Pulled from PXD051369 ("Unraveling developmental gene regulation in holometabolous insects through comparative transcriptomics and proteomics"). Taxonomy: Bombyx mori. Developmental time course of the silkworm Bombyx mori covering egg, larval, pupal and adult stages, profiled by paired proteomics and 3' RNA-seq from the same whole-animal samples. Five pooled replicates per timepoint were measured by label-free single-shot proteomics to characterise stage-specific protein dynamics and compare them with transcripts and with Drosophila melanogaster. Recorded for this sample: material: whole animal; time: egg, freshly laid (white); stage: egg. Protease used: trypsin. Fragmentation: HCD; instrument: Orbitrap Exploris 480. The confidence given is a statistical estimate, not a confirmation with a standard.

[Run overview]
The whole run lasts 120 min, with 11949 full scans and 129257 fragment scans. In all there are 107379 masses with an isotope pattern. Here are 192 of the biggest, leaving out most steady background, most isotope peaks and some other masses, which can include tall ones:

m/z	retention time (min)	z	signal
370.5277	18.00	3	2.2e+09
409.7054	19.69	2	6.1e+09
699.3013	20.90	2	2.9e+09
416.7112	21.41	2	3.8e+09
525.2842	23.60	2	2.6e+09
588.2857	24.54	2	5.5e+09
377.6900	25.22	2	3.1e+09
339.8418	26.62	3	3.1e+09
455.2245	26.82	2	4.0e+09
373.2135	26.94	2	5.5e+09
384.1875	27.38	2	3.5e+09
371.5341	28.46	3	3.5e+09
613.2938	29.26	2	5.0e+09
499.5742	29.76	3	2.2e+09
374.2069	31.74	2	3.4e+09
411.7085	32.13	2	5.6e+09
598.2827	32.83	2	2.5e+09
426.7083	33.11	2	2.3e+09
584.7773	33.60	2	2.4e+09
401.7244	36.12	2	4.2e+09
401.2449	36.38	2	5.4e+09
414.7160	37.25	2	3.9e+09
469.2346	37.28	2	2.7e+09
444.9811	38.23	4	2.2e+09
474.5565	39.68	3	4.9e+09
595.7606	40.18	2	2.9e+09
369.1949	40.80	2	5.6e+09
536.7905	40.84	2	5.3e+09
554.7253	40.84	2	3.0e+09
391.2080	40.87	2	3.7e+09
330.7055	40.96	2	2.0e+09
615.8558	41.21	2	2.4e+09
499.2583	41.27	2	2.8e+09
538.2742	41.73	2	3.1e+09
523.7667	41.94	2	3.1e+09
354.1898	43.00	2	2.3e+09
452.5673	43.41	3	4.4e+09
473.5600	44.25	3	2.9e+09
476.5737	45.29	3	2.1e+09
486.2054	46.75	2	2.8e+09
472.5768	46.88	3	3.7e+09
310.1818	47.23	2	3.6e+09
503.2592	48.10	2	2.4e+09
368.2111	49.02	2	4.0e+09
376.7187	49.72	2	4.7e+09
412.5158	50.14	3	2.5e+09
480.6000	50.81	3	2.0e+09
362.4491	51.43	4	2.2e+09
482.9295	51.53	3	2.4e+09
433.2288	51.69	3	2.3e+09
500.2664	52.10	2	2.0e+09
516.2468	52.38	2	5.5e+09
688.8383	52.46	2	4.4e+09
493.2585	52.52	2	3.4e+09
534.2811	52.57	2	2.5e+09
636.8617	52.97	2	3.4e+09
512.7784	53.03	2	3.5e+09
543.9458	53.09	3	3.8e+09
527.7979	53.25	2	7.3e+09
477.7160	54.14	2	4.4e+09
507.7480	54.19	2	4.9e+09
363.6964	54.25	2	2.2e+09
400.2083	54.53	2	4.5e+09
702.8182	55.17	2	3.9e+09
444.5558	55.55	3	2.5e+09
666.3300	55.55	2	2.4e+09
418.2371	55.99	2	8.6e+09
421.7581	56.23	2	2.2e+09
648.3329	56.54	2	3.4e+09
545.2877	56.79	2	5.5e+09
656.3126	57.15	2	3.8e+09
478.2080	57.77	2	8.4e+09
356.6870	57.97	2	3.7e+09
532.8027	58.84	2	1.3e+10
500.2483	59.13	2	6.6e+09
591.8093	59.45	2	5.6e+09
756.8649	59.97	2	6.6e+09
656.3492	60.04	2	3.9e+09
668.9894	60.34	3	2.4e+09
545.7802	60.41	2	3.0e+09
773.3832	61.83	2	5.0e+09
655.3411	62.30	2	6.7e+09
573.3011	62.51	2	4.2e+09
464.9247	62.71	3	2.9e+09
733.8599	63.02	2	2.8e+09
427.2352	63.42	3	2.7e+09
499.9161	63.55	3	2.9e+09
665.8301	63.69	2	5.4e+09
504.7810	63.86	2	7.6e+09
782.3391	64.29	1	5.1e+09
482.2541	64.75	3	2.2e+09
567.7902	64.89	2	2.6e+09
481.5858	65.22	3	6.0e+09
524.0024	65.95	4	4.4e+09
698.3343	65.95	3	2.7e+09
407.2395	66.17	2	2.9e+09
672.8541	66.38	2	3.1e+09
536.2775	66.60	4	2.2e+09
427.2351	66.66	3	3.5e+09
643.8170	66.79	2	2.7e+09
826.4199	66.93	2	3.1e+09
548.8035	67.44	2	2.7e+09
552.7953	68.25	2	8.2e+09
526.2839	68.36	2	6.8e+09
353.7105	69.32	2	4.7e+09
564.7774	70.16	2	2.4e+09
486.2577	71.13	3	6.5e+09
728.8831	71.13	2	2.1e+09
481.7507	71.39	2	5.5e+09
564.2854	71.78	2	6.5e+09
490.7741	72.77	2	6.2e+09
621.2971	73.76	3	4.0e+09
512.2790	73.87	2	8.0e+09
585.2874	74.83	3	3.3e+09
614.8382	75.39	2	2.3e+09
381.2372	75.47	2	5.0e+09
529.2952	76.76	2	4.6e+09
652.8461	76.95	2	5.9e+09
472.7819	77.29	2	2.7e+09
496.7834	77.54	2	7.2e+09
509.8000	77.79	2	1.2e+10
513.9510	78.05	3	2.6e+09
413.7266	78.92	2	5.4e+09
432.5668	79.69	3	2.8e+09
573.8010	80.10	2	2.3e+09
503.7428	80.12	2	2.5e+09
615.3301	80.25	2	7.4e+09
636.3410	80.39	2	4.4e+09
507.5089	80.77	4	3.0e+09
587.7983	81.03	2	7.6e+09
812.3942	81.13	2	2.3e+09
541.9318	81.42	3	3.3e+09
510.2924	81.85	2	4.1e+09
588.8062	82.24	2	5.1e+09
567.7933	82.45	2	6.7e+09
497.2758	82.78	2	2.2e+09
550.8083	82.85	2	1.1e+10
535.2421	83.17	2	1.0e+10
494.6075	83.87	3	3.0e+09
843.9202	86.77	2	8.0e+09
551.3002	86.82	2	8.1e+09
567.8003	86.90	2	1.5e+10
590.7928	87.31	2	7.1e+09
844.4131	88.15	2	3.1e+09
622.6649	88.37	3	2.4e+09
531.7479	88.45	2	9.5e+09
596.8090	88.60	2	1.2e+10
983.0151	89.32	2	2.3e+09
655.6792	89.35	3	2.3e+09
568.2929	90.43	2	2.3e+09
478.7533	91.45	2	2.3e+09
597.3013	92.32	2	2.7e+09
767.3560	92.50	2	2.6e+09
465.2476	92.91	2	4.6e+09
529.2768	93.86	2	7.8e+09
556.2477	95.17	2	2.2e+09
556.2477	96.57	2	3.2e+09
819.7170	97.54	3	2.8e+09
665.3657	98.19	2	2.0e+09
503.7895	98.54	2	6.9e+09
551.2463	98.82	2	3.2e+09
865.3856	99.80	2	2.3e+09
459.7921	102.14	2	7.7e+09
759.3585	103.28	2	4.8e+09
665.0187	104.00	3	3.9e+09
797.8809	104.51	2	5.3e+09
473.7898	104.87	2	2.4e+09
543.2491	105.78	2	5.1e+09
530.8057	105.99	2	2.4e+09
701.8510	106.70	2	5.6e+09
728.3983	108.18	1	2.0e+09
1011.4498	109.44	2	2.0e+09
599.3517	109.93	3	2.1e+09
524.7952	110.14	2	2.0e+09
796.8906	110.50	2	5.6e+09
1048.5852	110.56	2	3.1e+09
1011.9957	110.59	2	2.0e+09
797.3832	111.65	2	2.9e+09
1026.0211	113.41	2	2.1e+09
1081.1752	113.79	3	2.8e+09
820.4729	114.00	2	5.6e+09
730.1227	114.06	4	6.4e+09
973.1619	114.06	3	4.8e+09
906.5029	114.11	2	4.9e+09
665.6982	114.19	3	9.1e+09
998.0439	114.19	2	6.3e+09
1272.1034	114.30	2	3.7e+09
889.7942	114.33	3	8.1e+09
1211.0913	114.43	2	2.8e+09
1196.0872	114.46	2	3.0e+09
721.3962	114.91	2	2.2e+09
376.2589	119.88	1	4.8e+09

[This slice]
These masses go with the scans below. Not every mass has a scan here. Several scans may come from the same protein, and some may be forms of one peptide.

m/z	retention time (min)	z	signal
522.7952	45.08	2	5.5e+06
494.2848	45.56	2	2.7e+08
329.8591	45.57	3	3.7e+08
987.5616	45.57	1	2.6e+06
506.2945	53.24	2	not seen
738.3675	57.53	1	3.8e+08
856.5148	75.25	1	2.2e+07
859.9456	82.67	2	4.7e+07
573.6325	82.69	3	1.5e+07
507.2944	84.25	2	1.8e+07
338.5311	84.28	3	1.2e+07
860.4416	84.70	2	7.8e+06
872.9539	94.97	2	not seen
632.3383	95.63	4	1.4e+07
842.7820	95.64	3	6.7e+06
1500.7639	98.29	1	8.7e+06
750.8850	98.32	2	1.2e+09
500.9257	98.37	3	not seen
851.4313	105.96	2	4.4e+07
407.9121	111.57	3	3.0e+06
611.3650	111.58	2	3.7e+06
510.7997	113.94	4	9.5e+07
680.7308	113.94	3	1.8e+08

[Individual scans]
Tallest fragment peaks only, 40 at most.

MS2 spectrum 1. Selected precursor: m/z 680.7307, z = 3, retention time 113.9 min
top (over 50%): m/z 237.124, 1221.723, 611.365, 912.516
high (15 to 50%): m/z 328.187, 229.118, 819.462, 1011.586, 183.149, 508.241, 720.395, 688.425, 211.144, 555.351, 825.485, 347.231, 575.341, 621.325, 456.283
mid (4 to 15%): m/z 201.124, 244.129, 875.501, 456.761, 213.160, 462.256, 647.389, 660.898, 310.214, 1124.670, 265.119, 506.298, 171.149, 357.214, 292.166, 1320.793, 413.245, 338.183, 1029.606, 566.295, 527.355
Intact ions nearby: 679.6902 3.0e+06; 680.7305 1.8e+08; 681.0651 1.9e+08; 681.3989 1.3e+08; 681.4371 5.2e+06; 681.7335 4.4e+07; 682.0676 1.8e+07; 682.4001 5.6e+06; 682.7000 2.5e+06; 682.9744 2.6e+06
Suggested sequence: TYKDIVVPLVSHLIDSLK
Assignment confidence: very high
Source protein: Apolipophorin protein (I, G1UIS8)
Ions assigned: 183.15 int(PL-CO), 201.12 int(SL), 211.14 int(PL), 213.16 int(IV), 229.12 int(DI), 237.12 a2, 244.13 int(KD), 265.12 b2, 292.17 int(YK), 310.21 int(VPL), 328.19 int(DIV), 338.18 int(SHL), 347.23 y3, 357.21 int(KDI), 413.25 y7(2+), 456.28 int(KDIV), 456.76 y8(2+), 462.26 y4, 506.30 y9(2+), 508.24 b4, 575.34 y5, 611.37 y11(2+), 621.33 b5, 647.39 int(PLVSHL), 660.90 y12(2+), 688.43 y6, 720.40 b6, 819.46 b7, 825.49 y7, 912.52 y8, 1011.59 y9, 1029.61 b9, 1124.67 y10, 1221.72 y11, 1320.79 y12

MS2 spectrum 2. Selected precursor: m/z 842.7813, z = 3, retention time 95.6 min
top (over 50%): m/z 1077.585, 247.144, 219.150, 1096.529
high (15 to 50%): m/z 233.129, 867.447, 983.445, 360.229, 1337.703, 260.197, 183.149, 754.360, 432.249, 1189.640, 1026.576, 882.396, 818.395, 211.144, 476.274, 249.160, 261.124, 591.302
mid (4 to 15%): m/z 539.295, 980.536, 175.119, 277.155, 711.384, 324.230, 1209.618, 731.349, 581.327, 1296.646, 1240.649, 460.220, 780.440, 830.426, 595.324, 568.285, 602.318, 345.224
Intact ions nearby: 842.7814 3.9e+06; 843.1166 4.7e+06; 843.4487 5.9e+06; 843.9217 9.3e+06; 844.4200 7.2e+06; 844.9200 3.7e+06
Suggested sequence: VFLVGHTSK[Carbamidomethyl]YPYPILYDTDLK
Assignment confidence: low
Other possibilities: VFLVGH[Carbamidomethyl]TSKYPYPILYDTDLK - very low
These differ only in where the modification sits.
Source protein: Apolipophorin protein (I, G1UIS8), if the peptide is right
Ions assigned for the first candidate: 183.15 int(PI-CO), 211.14 int(PI), 219.15 a2, 233.13 int(YP-CO), 247.14 b2, 249.16 int(LY-CO), 260.20 y2, 261.12 int(YP), 277.16 int(LY), 324.23 int(PIL), 360.23 b3, 476.27 y4, 539.30 y9(2+), 591.30 y5, 595.32 b10(2+), 602.32 int(PILYD), 754.36 y6, 867.45 y7, 980.54 y8, 1026.58 b9, 1077.59 y9, 1189.64 b10, 1240.65 y10, 1337.70 y11

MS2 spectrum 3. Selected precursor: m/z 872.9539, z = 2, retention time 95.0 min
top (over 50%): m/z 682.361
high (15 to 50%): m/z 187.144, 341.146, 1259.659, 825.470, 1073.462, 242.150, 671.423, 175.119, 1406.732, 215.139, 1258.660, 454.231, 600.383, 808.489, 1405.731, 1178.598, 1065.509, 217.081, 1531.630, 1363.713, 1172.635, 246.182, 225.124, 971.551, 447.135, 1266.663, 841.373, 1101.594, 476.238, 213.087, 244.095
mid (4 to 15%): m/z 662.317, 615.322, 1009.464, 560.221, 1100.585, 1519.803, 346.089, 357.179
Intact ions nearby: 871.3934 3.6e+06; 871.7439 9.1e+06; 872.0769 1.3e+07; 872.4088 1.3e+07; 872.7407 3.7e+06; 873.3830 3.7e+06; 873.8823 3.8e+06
Suggested sequence: [Delta:H(2)C(2)]-QADIILSVETTESNAK
Assignment confidence: low
Source protein: Apolipophorin protein (I, G1UIS8), if the peptide is right
Ions assigned: 341.15 b3, 454.23 b4, 1065.51 y10, 1178.60 y11, 1519.80 y14

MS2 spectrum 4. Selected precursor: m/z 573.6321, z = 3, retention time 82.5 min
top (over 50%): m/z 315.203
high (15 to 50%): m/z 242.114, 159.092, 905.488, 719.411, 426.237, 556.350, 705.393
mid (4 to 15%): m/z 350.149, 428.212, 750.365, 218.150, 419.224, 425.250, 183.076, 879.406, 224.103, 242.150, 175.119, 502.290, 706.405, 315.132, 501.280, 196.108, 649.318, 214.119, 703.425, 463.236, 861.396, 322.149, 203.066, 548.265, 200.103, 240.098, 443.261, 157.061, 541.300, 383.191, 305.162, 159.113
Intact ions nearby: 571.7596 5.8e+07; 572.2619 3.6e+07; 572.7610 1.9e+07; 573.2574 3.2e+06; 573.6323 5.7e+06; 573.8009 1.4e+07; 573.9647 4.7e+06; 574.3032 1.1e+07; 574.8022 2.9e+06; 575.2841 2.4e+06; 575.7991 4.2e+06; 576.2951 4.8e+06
Suggested sequence: QADIILSVETTESNAK
Assignment confidence: very high
Source protein: Apolipophorin protein (I, G1UIS8)
Ions assigned: 183.08 b2-NH3, 200.10 b2, 218.15 y2, 315.13 b3, 419.22 y4, 428.21 b4, 541.30 b5, 548.27 y5, 649.32 y6, 750.37 y7, 861.40 y8-H2O, 879.41 y8

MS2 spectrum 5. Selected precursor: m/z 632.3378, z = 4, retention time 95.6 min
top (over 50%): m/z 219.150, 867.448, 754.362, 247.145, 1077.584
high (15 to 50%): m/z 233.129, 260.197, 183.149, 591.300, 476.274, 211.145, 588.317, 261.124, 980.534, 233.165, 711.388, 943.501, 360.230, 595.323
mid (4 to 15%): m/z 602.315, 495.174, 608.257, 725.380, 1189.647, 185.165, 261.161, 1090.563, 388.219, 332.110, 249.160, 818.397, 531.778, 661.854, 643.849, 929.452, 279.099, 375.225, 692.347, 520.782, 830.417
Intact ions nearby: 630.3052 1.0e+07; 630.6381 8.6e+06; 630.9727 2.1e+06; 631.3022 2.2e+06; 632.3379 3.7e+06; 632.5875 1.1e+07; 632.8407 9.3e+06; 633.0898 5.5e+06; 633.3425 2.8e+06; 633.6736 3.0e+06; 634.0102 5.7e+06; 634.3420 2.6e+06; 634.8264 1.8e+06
Suggested sequence: VFLVGHTSK[Carbamidomethyl]YPYPILYDTDLK
Assignment confidence: low
Other possibilities: VFLVGH[Carbamidomethyl]TSKYPYPILYDTDLK - very low
These differ only in where the modification sits.
Source protein: Apolipophorin protein (I, G1UIS8), if the peptide is right
Ions assigned for the first candidate: 183.15 int(PI-CO), 211.15 int(PI), 219.15 a2, 233.13 int(YP-CO), 233.17 int(FL-CO), 247.15 b2, 260.20 y2, 261.12 int(YP), 261.16 int(FL), 279.10 int(YD), 332.11 int(DTD), 360.23 b3, 375.23 y3, 476.27 y4, 495.17 int(YDTD), 591.30 y5, 595.32 b10(2+), 602.32 int(PILYD), 643.85 b11(2+), 725.38 b12(2+), 754.36 y6, 867.45 y7, 980.53 y8, 1077.58 y9, 1189.65 b10

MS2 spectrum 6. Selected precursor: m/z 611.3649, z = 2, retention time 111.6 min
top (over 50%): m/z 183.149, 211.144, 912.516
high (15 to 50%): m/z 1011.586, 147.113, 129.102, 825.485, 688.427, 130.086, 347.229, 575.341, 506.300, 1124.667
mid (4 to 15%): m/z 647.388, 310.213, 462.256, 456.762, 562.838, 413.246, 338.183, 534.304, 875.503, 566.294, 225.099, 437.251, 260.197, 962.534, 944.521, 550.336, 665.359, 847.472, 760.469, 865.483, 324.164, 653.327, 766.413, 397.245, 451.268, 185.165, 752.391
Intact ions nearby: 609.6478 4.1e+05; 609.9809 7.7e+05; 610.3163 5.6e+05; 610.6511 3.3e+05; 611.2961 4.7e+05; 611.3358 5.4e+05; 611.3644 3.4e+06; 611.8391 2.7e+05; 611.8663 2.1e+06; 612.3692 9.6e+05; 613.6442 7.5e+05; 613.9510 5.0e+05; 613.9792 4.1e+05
Compared with scan 1, this peptide measures about 818.46 Da lighter. Recurring here: scan 1's y6, y7, y7(2+), y8, y8(2+), y9, y9(2+) and y10. Moved by the same mass: that scan's b9 to 211.14 (b2 here).
Suggested sequence: PLVSHLIDSLK
Assignment confidence: very high
Source protein: Apolipophorin protein (I, G1UIS8)
Ions assigned: 129.10 y1-H2O, 130.09 y1-NH3, 147.11 y1, 183.15 a2, 211.14 b2, 225.10 int(SH), 260.20 y2, 310.21 b3, 338.18 int(SHL), 347.23 y3, 397.25 b4, 413.25 y7(2+), 437.25 int(LVSH), 451.27 int(SHLI), 456.76 y8(2+), 462.26 y4, 506.30 y9(2+), 534.30 b5, 562.84 y10(2+), 575.34 y5, 647.39 b6, 688.43 y6, 760.47 b7, 825.49 y7, 875.50 b8, 912.52 y8, 944.52 b9-H2O, 962.53 b9, 1011.59 y9, 1124.67 y10

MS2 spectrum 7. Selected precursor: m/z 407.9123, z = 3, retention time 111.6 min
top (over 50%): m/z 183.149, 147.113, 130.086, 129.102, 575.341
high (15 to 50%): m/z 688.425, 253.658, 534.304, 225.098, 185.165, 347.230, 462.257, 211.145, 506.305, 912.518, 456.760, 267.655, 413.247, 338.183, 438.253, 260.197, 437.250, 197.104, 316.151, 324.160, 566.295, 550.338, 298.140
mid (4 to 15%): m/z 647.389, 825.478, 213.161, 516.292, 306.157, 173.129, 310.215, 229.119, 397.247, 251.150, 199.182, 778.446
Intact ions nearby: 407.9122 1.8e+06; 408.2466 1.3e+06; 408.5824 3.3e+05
The same neutral mass as scan 6, in a different charge state and at about the same time. Shared peaks include that scan's y3, y4, y5, y6, y7, y7(2+), y8 and y8(2+).
Suggested sequence: PLVSHLIDSLK
Assignment confidence: very high
Source protein: Apolipophorin protein (I, G1UIS8)
Ions assigned: 129.10 y1-H2O, 130.09 y1-NH3, 147.11 y1, 183.15 a2, 185.17 int(LV-CO), 197.10 int(SH-CO), 211.15 b2, 213.16 int(LV), 225.10 int(SH), 229.12 int(ID), 251.15 int(HL), 260.20 y2, 267.66 b5(2+), 298.14 int(IDS-H2O), 310.22 b3, 316.15 int(IDS), 338.18 int(SHL), 347.23 y3, 397.25 b4, 413.25 y7(2+), 437.25 int(LVSH), 438.25 b8(2+), 456.76 y8(2+), 462.26 y4, 516.29 b5-H2O, 534.30 b5, 575.34 y5, 647.39 b6, 688.43 y6, 825.48 y7, 912.52 y8

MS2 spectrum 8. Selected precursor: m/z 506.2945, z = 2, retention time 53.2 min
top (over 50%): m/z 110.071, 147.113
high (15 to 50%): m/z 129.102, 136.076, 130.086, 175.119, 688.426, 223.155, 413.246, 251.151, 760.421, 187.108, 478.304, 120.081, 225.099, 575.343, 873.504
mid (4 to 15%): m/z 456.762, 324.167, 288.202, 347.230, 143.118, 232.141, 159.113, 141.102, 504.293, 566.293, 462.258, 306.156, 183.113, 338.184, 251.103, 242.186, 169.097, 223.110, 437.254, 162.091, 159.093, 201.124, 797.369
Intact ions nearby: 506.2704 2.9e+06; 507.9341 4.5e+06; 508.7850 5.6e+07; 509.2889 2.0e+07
Compared with scan 7, this peptide measures about 210.14 Da lighter. The peaks in common include scan 7's y1, y3, y4, y5, y6, y7(2+) and y8(2+). Moved by the same mass: scan 7's b4 to 187.11 (b2 here), b5 to 324.17 (b3 here), b6 to 437.25 (b4 here).
Suggested sequence: VSHLIDSLK
Assignment confidence: very high
Source protein: Apolipophorin protein (I, G1UIS8)
Ions assigned: 110.07 immonium H, 129.10 y1-H2O, 130.09 y1-NH3, 147.11 y1, 159.11 a2, 169.10 b2-H2O, 183.11 int(SL-H2O), 187.11 b2, 201.12 int(SL), 223.16 int(HL-CO), 225.10 int(SH), 242.19 y2-H2O, 251.15 int(HL), 306.16 b3-H2O, 324.17 b3, 338.18 int(SHL), 347.23 y3, 413.25 y7(2+), 437.25 b4, 456.76 y8(2+), 462.26 y4, 575.34 y5, 688.43 y6

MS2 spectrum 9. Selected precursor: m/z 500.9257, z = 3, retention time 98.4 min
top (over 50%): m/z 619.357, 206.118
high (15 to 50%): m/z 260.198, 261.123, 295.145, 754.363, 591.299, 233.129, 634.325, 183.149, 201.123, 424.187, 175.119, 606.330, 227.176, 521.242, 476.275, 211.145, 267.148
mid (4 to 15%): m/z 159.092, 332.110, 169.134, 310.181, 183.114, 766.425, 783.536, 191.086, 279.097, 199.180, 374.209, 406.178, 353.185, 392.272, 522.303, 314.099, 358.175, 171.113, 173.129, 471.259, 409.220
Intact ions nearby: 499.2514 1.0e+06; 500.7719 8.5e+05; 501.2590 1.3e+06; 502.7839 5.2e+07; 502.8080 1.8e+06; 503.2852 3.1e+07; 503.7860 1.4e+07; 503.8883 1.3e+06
Suggested sequence: YPYPILYDTDLK
Assignment confidence: very high
Source protein: Apolipophorin protein (I, G1UIS8)
Ions assigned: 233.13 a2, 260.20 y2, 261.12 b2, 314.10 int(DTD-H2O), 332.11 int(DTD), 358.18 int(PYP), 374.21 int(YPI), 406.18 b3-H2O, 424.19 b3, 471.26 int(PYPI), 476.28 y4, 521.24 b4, 591.30 y5, 606.33 a5, 634.33 b5, 754.36 y6

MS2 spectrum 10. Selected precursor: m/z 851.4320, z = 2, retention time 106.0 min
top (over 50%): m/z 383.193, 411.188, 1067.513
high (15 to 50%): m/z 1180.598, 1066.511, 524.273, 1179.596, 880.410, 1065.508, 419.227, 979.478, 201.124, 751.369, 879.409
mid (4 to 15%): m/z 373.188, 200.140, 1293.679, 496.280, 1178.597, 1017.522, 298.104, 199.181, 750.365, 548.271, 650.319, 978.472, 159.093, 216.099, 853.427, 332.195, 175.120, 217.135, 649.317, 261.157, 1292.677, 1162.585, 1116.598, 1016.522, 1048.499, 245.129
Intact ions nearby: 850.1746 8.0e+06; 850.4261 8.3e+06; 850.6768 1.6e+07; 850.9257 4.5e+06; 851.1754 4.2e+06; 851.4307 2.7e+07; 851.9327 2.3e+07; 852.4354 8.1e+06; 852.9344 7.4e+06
Against scan 4, this peptide measures about 17.03 Da lighter. Recurring here: that scan's y4, y5, y6, y7 and y8. Moved by the same mass: scan 4's b3 to 298.10, b4 to 411.19, b5 to 524.27.
Suggested sequence: [Gln->pyro-Glu]-QADIILSVETTESNAK
Assignment confidence: very high
Source protein: Apolipophorin protein (I, G1UIS8)
Ions assigned: 200.14 y2-H2O, 201.12 y2-NH3, 298.10 b3, 332.20 y3, 383.19 a4, 411.19 b4, 419.23 y4, 496.28 a5, 524.27 b5, 548.27 y5, 649.32 y6, 750.37 y7, 879.41 y8, 978.47 y9, 1065.51 y10, 1178.60 y11

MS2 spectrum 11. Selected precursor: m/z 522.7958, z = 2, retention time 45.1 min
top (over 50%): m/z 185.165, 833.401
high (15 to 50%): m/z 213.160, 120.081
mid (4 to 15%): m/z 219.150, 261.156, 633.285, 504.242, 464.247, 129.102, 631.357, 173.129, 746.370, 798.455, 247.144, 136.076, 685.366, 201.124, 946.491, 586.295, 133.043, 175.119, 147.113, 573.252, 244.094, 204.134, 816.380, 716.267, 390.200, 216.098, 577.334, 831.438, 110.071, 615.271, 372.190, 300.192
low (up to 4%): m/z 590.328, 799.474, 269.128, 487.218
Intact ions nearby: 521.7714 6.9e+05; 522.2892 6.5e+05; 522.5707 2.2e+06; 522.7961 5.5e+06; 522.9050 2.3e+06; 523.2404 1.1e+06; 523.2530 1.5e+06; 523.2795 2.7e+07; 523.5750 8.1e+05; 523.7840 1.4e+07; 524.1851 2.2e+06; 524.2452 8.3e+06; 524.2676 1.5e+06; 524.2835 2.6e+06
Suggested sequence: VFLVGH[Carbamidomethyl]TSK
Assignment confidence: moderate
Source protein: Apolipophorin protein (I, G1UIS8), if the peptide is right
Ions assigned: 110.07 immonium H, 120.08 immonium F, 129.10 y1-H2O, 147.11 y1, 219.15 a2, 247.14 b2, 586.30 y5, 685.37 y6, 798.46 y7

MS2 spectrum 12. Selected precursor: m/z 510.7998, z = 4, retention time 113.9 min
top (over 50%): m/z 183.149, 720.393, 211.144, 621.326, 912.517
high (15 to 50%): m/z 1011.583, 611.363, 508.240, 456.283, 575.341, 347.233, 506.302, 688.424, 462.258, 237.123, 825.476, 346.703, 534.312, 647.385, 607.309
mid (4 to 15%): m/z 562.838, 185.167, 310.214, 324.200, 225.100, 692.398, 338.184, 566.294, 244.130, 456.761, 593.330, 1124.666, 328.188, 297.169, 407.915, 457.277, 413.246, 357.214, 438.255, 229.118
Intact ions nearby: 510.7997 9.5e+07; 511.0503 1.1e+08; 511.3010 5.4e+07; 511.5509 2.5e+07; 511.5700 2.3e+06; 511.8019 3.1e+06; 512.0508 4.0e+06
Same neutral mass as scan 1, in a different charge state and at about the same time. Recurring here: that scan's y7, y7(2+), y8, y8(2+), y9, y9(2+), y10 and y11(2+).
Suggested sequence: TYKDIVVPLVSHLIDSLK
Assignment confidence: very high
Source protein: Apolipophorin protein (I, G1UIS8)
Ions assigned: 183.15 int(PL-CO), 211.14 int(PL), 225.10 int(SH), 229.12 int(DI), 237.12 a2, 244.13 int(KD), 310.21 int(VPL), 328.19 int(DIV), 338.18 int(SHL), 347.23 y3, 357.21 int(KDI), 407.92 y11(3+), 413.25 y7(2+), 456.28 int(KDIV), 456.76 y8(2+), 462.26 y4, 506.30 y9(2+), 508.24 b4, 562.84 y10(2+), 575.34 y5, 593.33 a5, 611.36 y11(2+), 621.33 b5, 647.39 int(PLVSHL), 688.42 y6, 692.40 a6, 720.39 b6, 825.48 y7, 912.52 y8, 1011.58 y9, 1124.67 y10

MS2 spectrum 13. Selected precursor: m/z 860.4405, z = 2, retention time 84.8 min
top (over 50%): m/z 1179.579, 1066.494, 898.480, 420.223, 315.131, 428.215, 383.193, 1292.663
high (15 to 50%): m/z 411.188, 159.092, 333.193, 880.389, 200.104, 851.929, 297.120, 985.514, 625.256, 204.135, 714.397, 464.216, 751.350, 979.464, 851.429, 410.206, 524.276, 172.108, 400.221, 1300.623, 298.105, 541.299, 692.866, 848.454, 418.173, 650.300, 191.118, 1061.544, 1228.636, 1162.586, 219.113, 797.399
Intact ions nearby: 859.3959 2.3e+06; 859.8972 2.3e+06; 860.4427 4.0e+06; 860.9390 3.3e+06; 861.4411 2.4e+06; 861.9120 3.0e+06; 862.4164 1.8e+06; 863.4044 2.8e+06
Against scan 4, the neutral mass is about 0.99 Da heavier. Recurring here: that scan's b2, b3, b4 and b5. Shifted by that mass: scan 4's y6 to 650.30, y7 to 751.35, y8 to 880.39.
Suggested sequence: QADIILSVETTESN[Deamidated]AK
Assignment confidence: moderate
Source protein: Apolipophorin protein (I, G1UIS8), if the peptide is right
Ions assigned: 172.11 a2, 200.10 b2, 297.12 b3-H2O, 298.11 b3-NH3, 315.13 b3, 400.22 a4, 410.21 b4-H2O, 411.19 b4-NH3, 428.22 b4, 524.28 b5-NH3, 541.30 b5, 650.30 y6, 751.35 y7, 851.43 prec-H2O(2+), 851.93 prec-NH3(2+), 880.39 y8, 979.46 y9, 1066.49 y10, 1179.58 y11, 1292.66 y12

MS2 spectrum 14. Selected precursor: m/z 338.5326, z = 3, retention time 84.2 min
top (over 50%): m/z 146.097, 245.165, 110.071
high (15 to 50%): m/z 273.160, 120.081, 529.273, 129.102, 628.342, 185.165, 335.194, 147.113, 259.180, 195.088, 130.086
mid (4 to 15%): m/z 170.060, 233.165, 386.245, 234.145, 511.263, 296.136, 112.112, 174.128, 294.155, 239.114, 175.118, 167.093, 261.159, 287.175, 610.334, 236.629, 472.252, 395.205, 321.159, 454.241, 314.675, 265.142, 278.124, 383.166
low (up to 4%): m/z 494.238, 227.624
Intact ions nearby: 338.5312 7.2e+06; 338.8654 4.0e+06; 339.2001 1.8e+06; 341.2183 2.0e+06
Suggested sequence: [Delta:H(2)C(2)]-VFLVGHTSK
Assignment confidence: high
Source protein: Apolipophorin protein (I, G1UIS8)
Ions assigned: 110.07 immonium H, 120.08 immonium F, 129.10 y1-H2O, 130.09 y1-NH3, 147.11 y1, 167.09 int(GH-CO), 195.09 int(GH), 227.62 y4-H2O(2+), 233.17 int(FL-CO), 234.15 y2, 236.63 y4(2+), 239.11 int(HT), 245.17 a2, 261.16 int(FL), 265.14 y5(2+), 273.16 b2, 278.12 int(GHT-H2O), 294.16 int(VGH), 296.14 int(GHT), 314.68 y6(2+), 335.19 y3, 383.17 int(GHTS), 386.25 b3, 395.21 int(VGHT), 454.24 y4-H2O, 472.25 y4, 511.26 y5-H2O, 529.27 y5, 610.33 y6-H2O, 628.34 y6

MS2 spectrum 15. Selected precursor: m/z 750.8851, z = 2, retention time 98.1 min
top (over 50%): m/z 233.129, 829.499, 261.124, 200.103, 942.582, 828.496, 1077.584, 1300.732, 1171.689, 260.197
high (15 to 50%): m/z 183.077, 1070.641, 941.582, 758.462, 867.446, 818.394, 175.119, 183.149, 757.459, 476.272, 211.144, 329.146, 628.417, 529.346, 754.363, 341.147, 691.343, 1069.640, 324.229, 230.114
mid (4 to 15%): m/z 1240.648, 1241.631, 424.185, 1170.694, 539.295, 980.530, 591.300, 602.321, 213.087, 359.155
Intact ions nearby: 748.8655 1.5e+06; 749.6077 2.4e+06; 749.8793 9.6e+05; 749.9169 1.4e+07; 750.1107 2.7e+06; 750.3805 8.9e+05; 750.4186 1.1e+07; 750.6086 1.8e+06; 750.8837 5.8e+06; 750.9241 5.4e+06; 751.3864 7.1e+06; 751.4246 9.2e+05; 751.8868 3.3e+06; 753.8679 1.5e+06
The same neutral mass as scan 9, at another charge and at about the same time. Recurring here: that scan's b2, b3, y2, y4, y5 and y6.
Suggested sequence: YPYPILYDTDLK
Assignment confidence: very high
Source protein: Apolipophorin protein (I, G1UIS8)
Ions assigned: 233.13 a2, 260.20 y2, 261.12 b2, 324.23 int(PIL), 424.19 b3, 476.27 y4, 539.30 y9(2+), 591.30 y5, 602.32 int(PILYD), 754.36 y6, 867.45 y7, 980.53 y8, 1077.58 y9, 1240.65 y10
Another precursor seems to contribute: AQETQLAEVAAVLR [z=2] - 175.12 y1, 200.10 b2, 329.15 b3, 529.35 y5, 628.42 y6, 757.46 y7, 828.50 y8, 941.58 y9, 1069.64 y10

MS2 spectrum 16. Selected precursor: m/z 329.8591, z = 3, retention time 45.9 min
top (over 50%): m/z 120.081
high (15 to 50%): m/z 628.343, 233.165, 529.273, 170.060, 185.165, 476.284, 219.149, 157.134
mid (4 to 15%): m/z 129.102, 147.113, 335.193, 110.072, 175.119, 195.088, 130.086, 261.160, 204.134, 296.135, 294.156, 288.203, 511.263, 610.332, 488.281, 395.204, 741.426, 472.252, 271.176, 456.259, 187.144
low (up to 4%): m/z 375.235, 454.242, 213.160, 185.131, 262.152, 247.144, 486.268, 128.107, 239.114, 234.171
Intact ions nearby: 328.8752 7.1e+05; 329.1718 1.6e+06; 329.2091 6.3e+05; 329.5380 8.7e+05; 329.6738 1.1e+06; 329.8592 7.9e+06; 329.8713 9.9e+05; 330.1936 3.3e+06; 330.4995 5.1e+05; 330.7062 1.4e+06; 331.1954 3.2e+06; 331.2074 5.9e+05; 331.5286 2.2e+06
Relative to scan 14, the neutral mass is about 26.02 Da lighter. Shared peaks include that scan's y1, y3, y4, y5 and y6. Shifted by that mass: scan 14's b2 to 247.14.
Suggested sequence: VFLVGHTSK
Assignment confidence: very high
Source protein: Apolipophorin protein (I, G1UIS8)
Ions assigned: 110.07 immonium H, 120.08 immonium F, 129.10 y1-H2O, 130.09 y1-NH3, 147.11 y1, 185.17 int(LV-CO), 195.09 int(GH), 213.16 int(LV), 219.15 a2, 233.17 int(FL-CO), 234.17 int(FL-CO)+i, 239.11 int(HT), 247.14 b2, 261.16 int(FL), 294.16 int(VGH), 296.14 int(GHT), 335.19 y3, 395.20 int(VGHT), 454.24 y4-H2O, 472.25 y4, 511.26 y5-H2O, 529.27 y5, 610.33 y6-H2O, 628.34 y6, 741.43 y7

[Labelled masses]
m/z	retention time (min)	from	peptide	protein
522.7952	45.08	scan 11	VFLVGH[Carbamidomethyl]TSK (uncertain)	I, if the peptide is right
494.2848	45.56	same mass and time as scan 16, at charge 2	VFLVGHTSK	I
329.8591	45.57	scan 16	VFLVGHTSK	I
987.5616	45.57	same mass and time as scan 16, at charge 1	VFLVGHTSK	I
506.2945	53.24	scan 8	VSHLIDSLK	I
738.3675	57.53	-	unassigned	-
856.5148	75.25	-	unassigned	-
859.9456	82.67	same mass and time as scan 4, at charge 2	QADIILSVETTESNAK	I
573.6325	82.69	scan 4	QADIILSVETTESNAK	I
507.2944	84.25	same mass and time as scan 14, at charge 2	[Delta:H(2)C(2)]-VFLVGHTSK	I
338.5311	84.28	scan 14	[Delta:H(2)C(2)]-VFLVGHTSK	I
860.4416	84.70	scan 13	QADIILSVETTESN[Deamidated]AK (uncertain)	I, if the peptide is right
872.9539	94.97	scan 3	[Delta:H(2)C(2)]-QADIILSVETTESNAK (only a guess)	I, if the peptide is right
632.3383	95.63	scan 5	VFLVGHTSK[Carbamidomethyl]YPYPILYDTDLK (only a guess)	I, if the peptide is right
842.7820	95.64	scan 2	VFLVGHTSK[Carbamidomethyl]YPYPILYDTDLK (only a guess)	I, if the peptide is right
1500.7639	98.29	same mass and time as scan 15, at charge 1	YPYPILYDTDLK	I
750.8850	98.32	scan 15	YPYPILYDTDLK	I
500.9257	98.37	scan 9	YPYPILYDTDLK	I
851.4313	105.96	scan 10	[Gln->pyro-Glu]-QADIILSVETTESNAK	I
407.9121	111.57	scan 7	PLVSHLIDSLK	I
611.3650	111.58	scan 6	PLVSHLIDSLK	I
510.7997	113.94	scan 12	TYKDIVVPLVSHLIDSLK	I
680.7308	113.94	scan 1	TYKDIVVPLVSHLIDSLK	I

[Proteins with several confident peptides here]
- Scans 1, 4, 6, 7, 8, 9, 10, 12, 14, 15 and 16: 6 peptides of Apolipophorin protein (I, G1UIS8). These scans cover residues 3021-3054 and 3063-3083 of its 3317 residues. Scans 2, 3, 5, 11 and 13 may belong here too.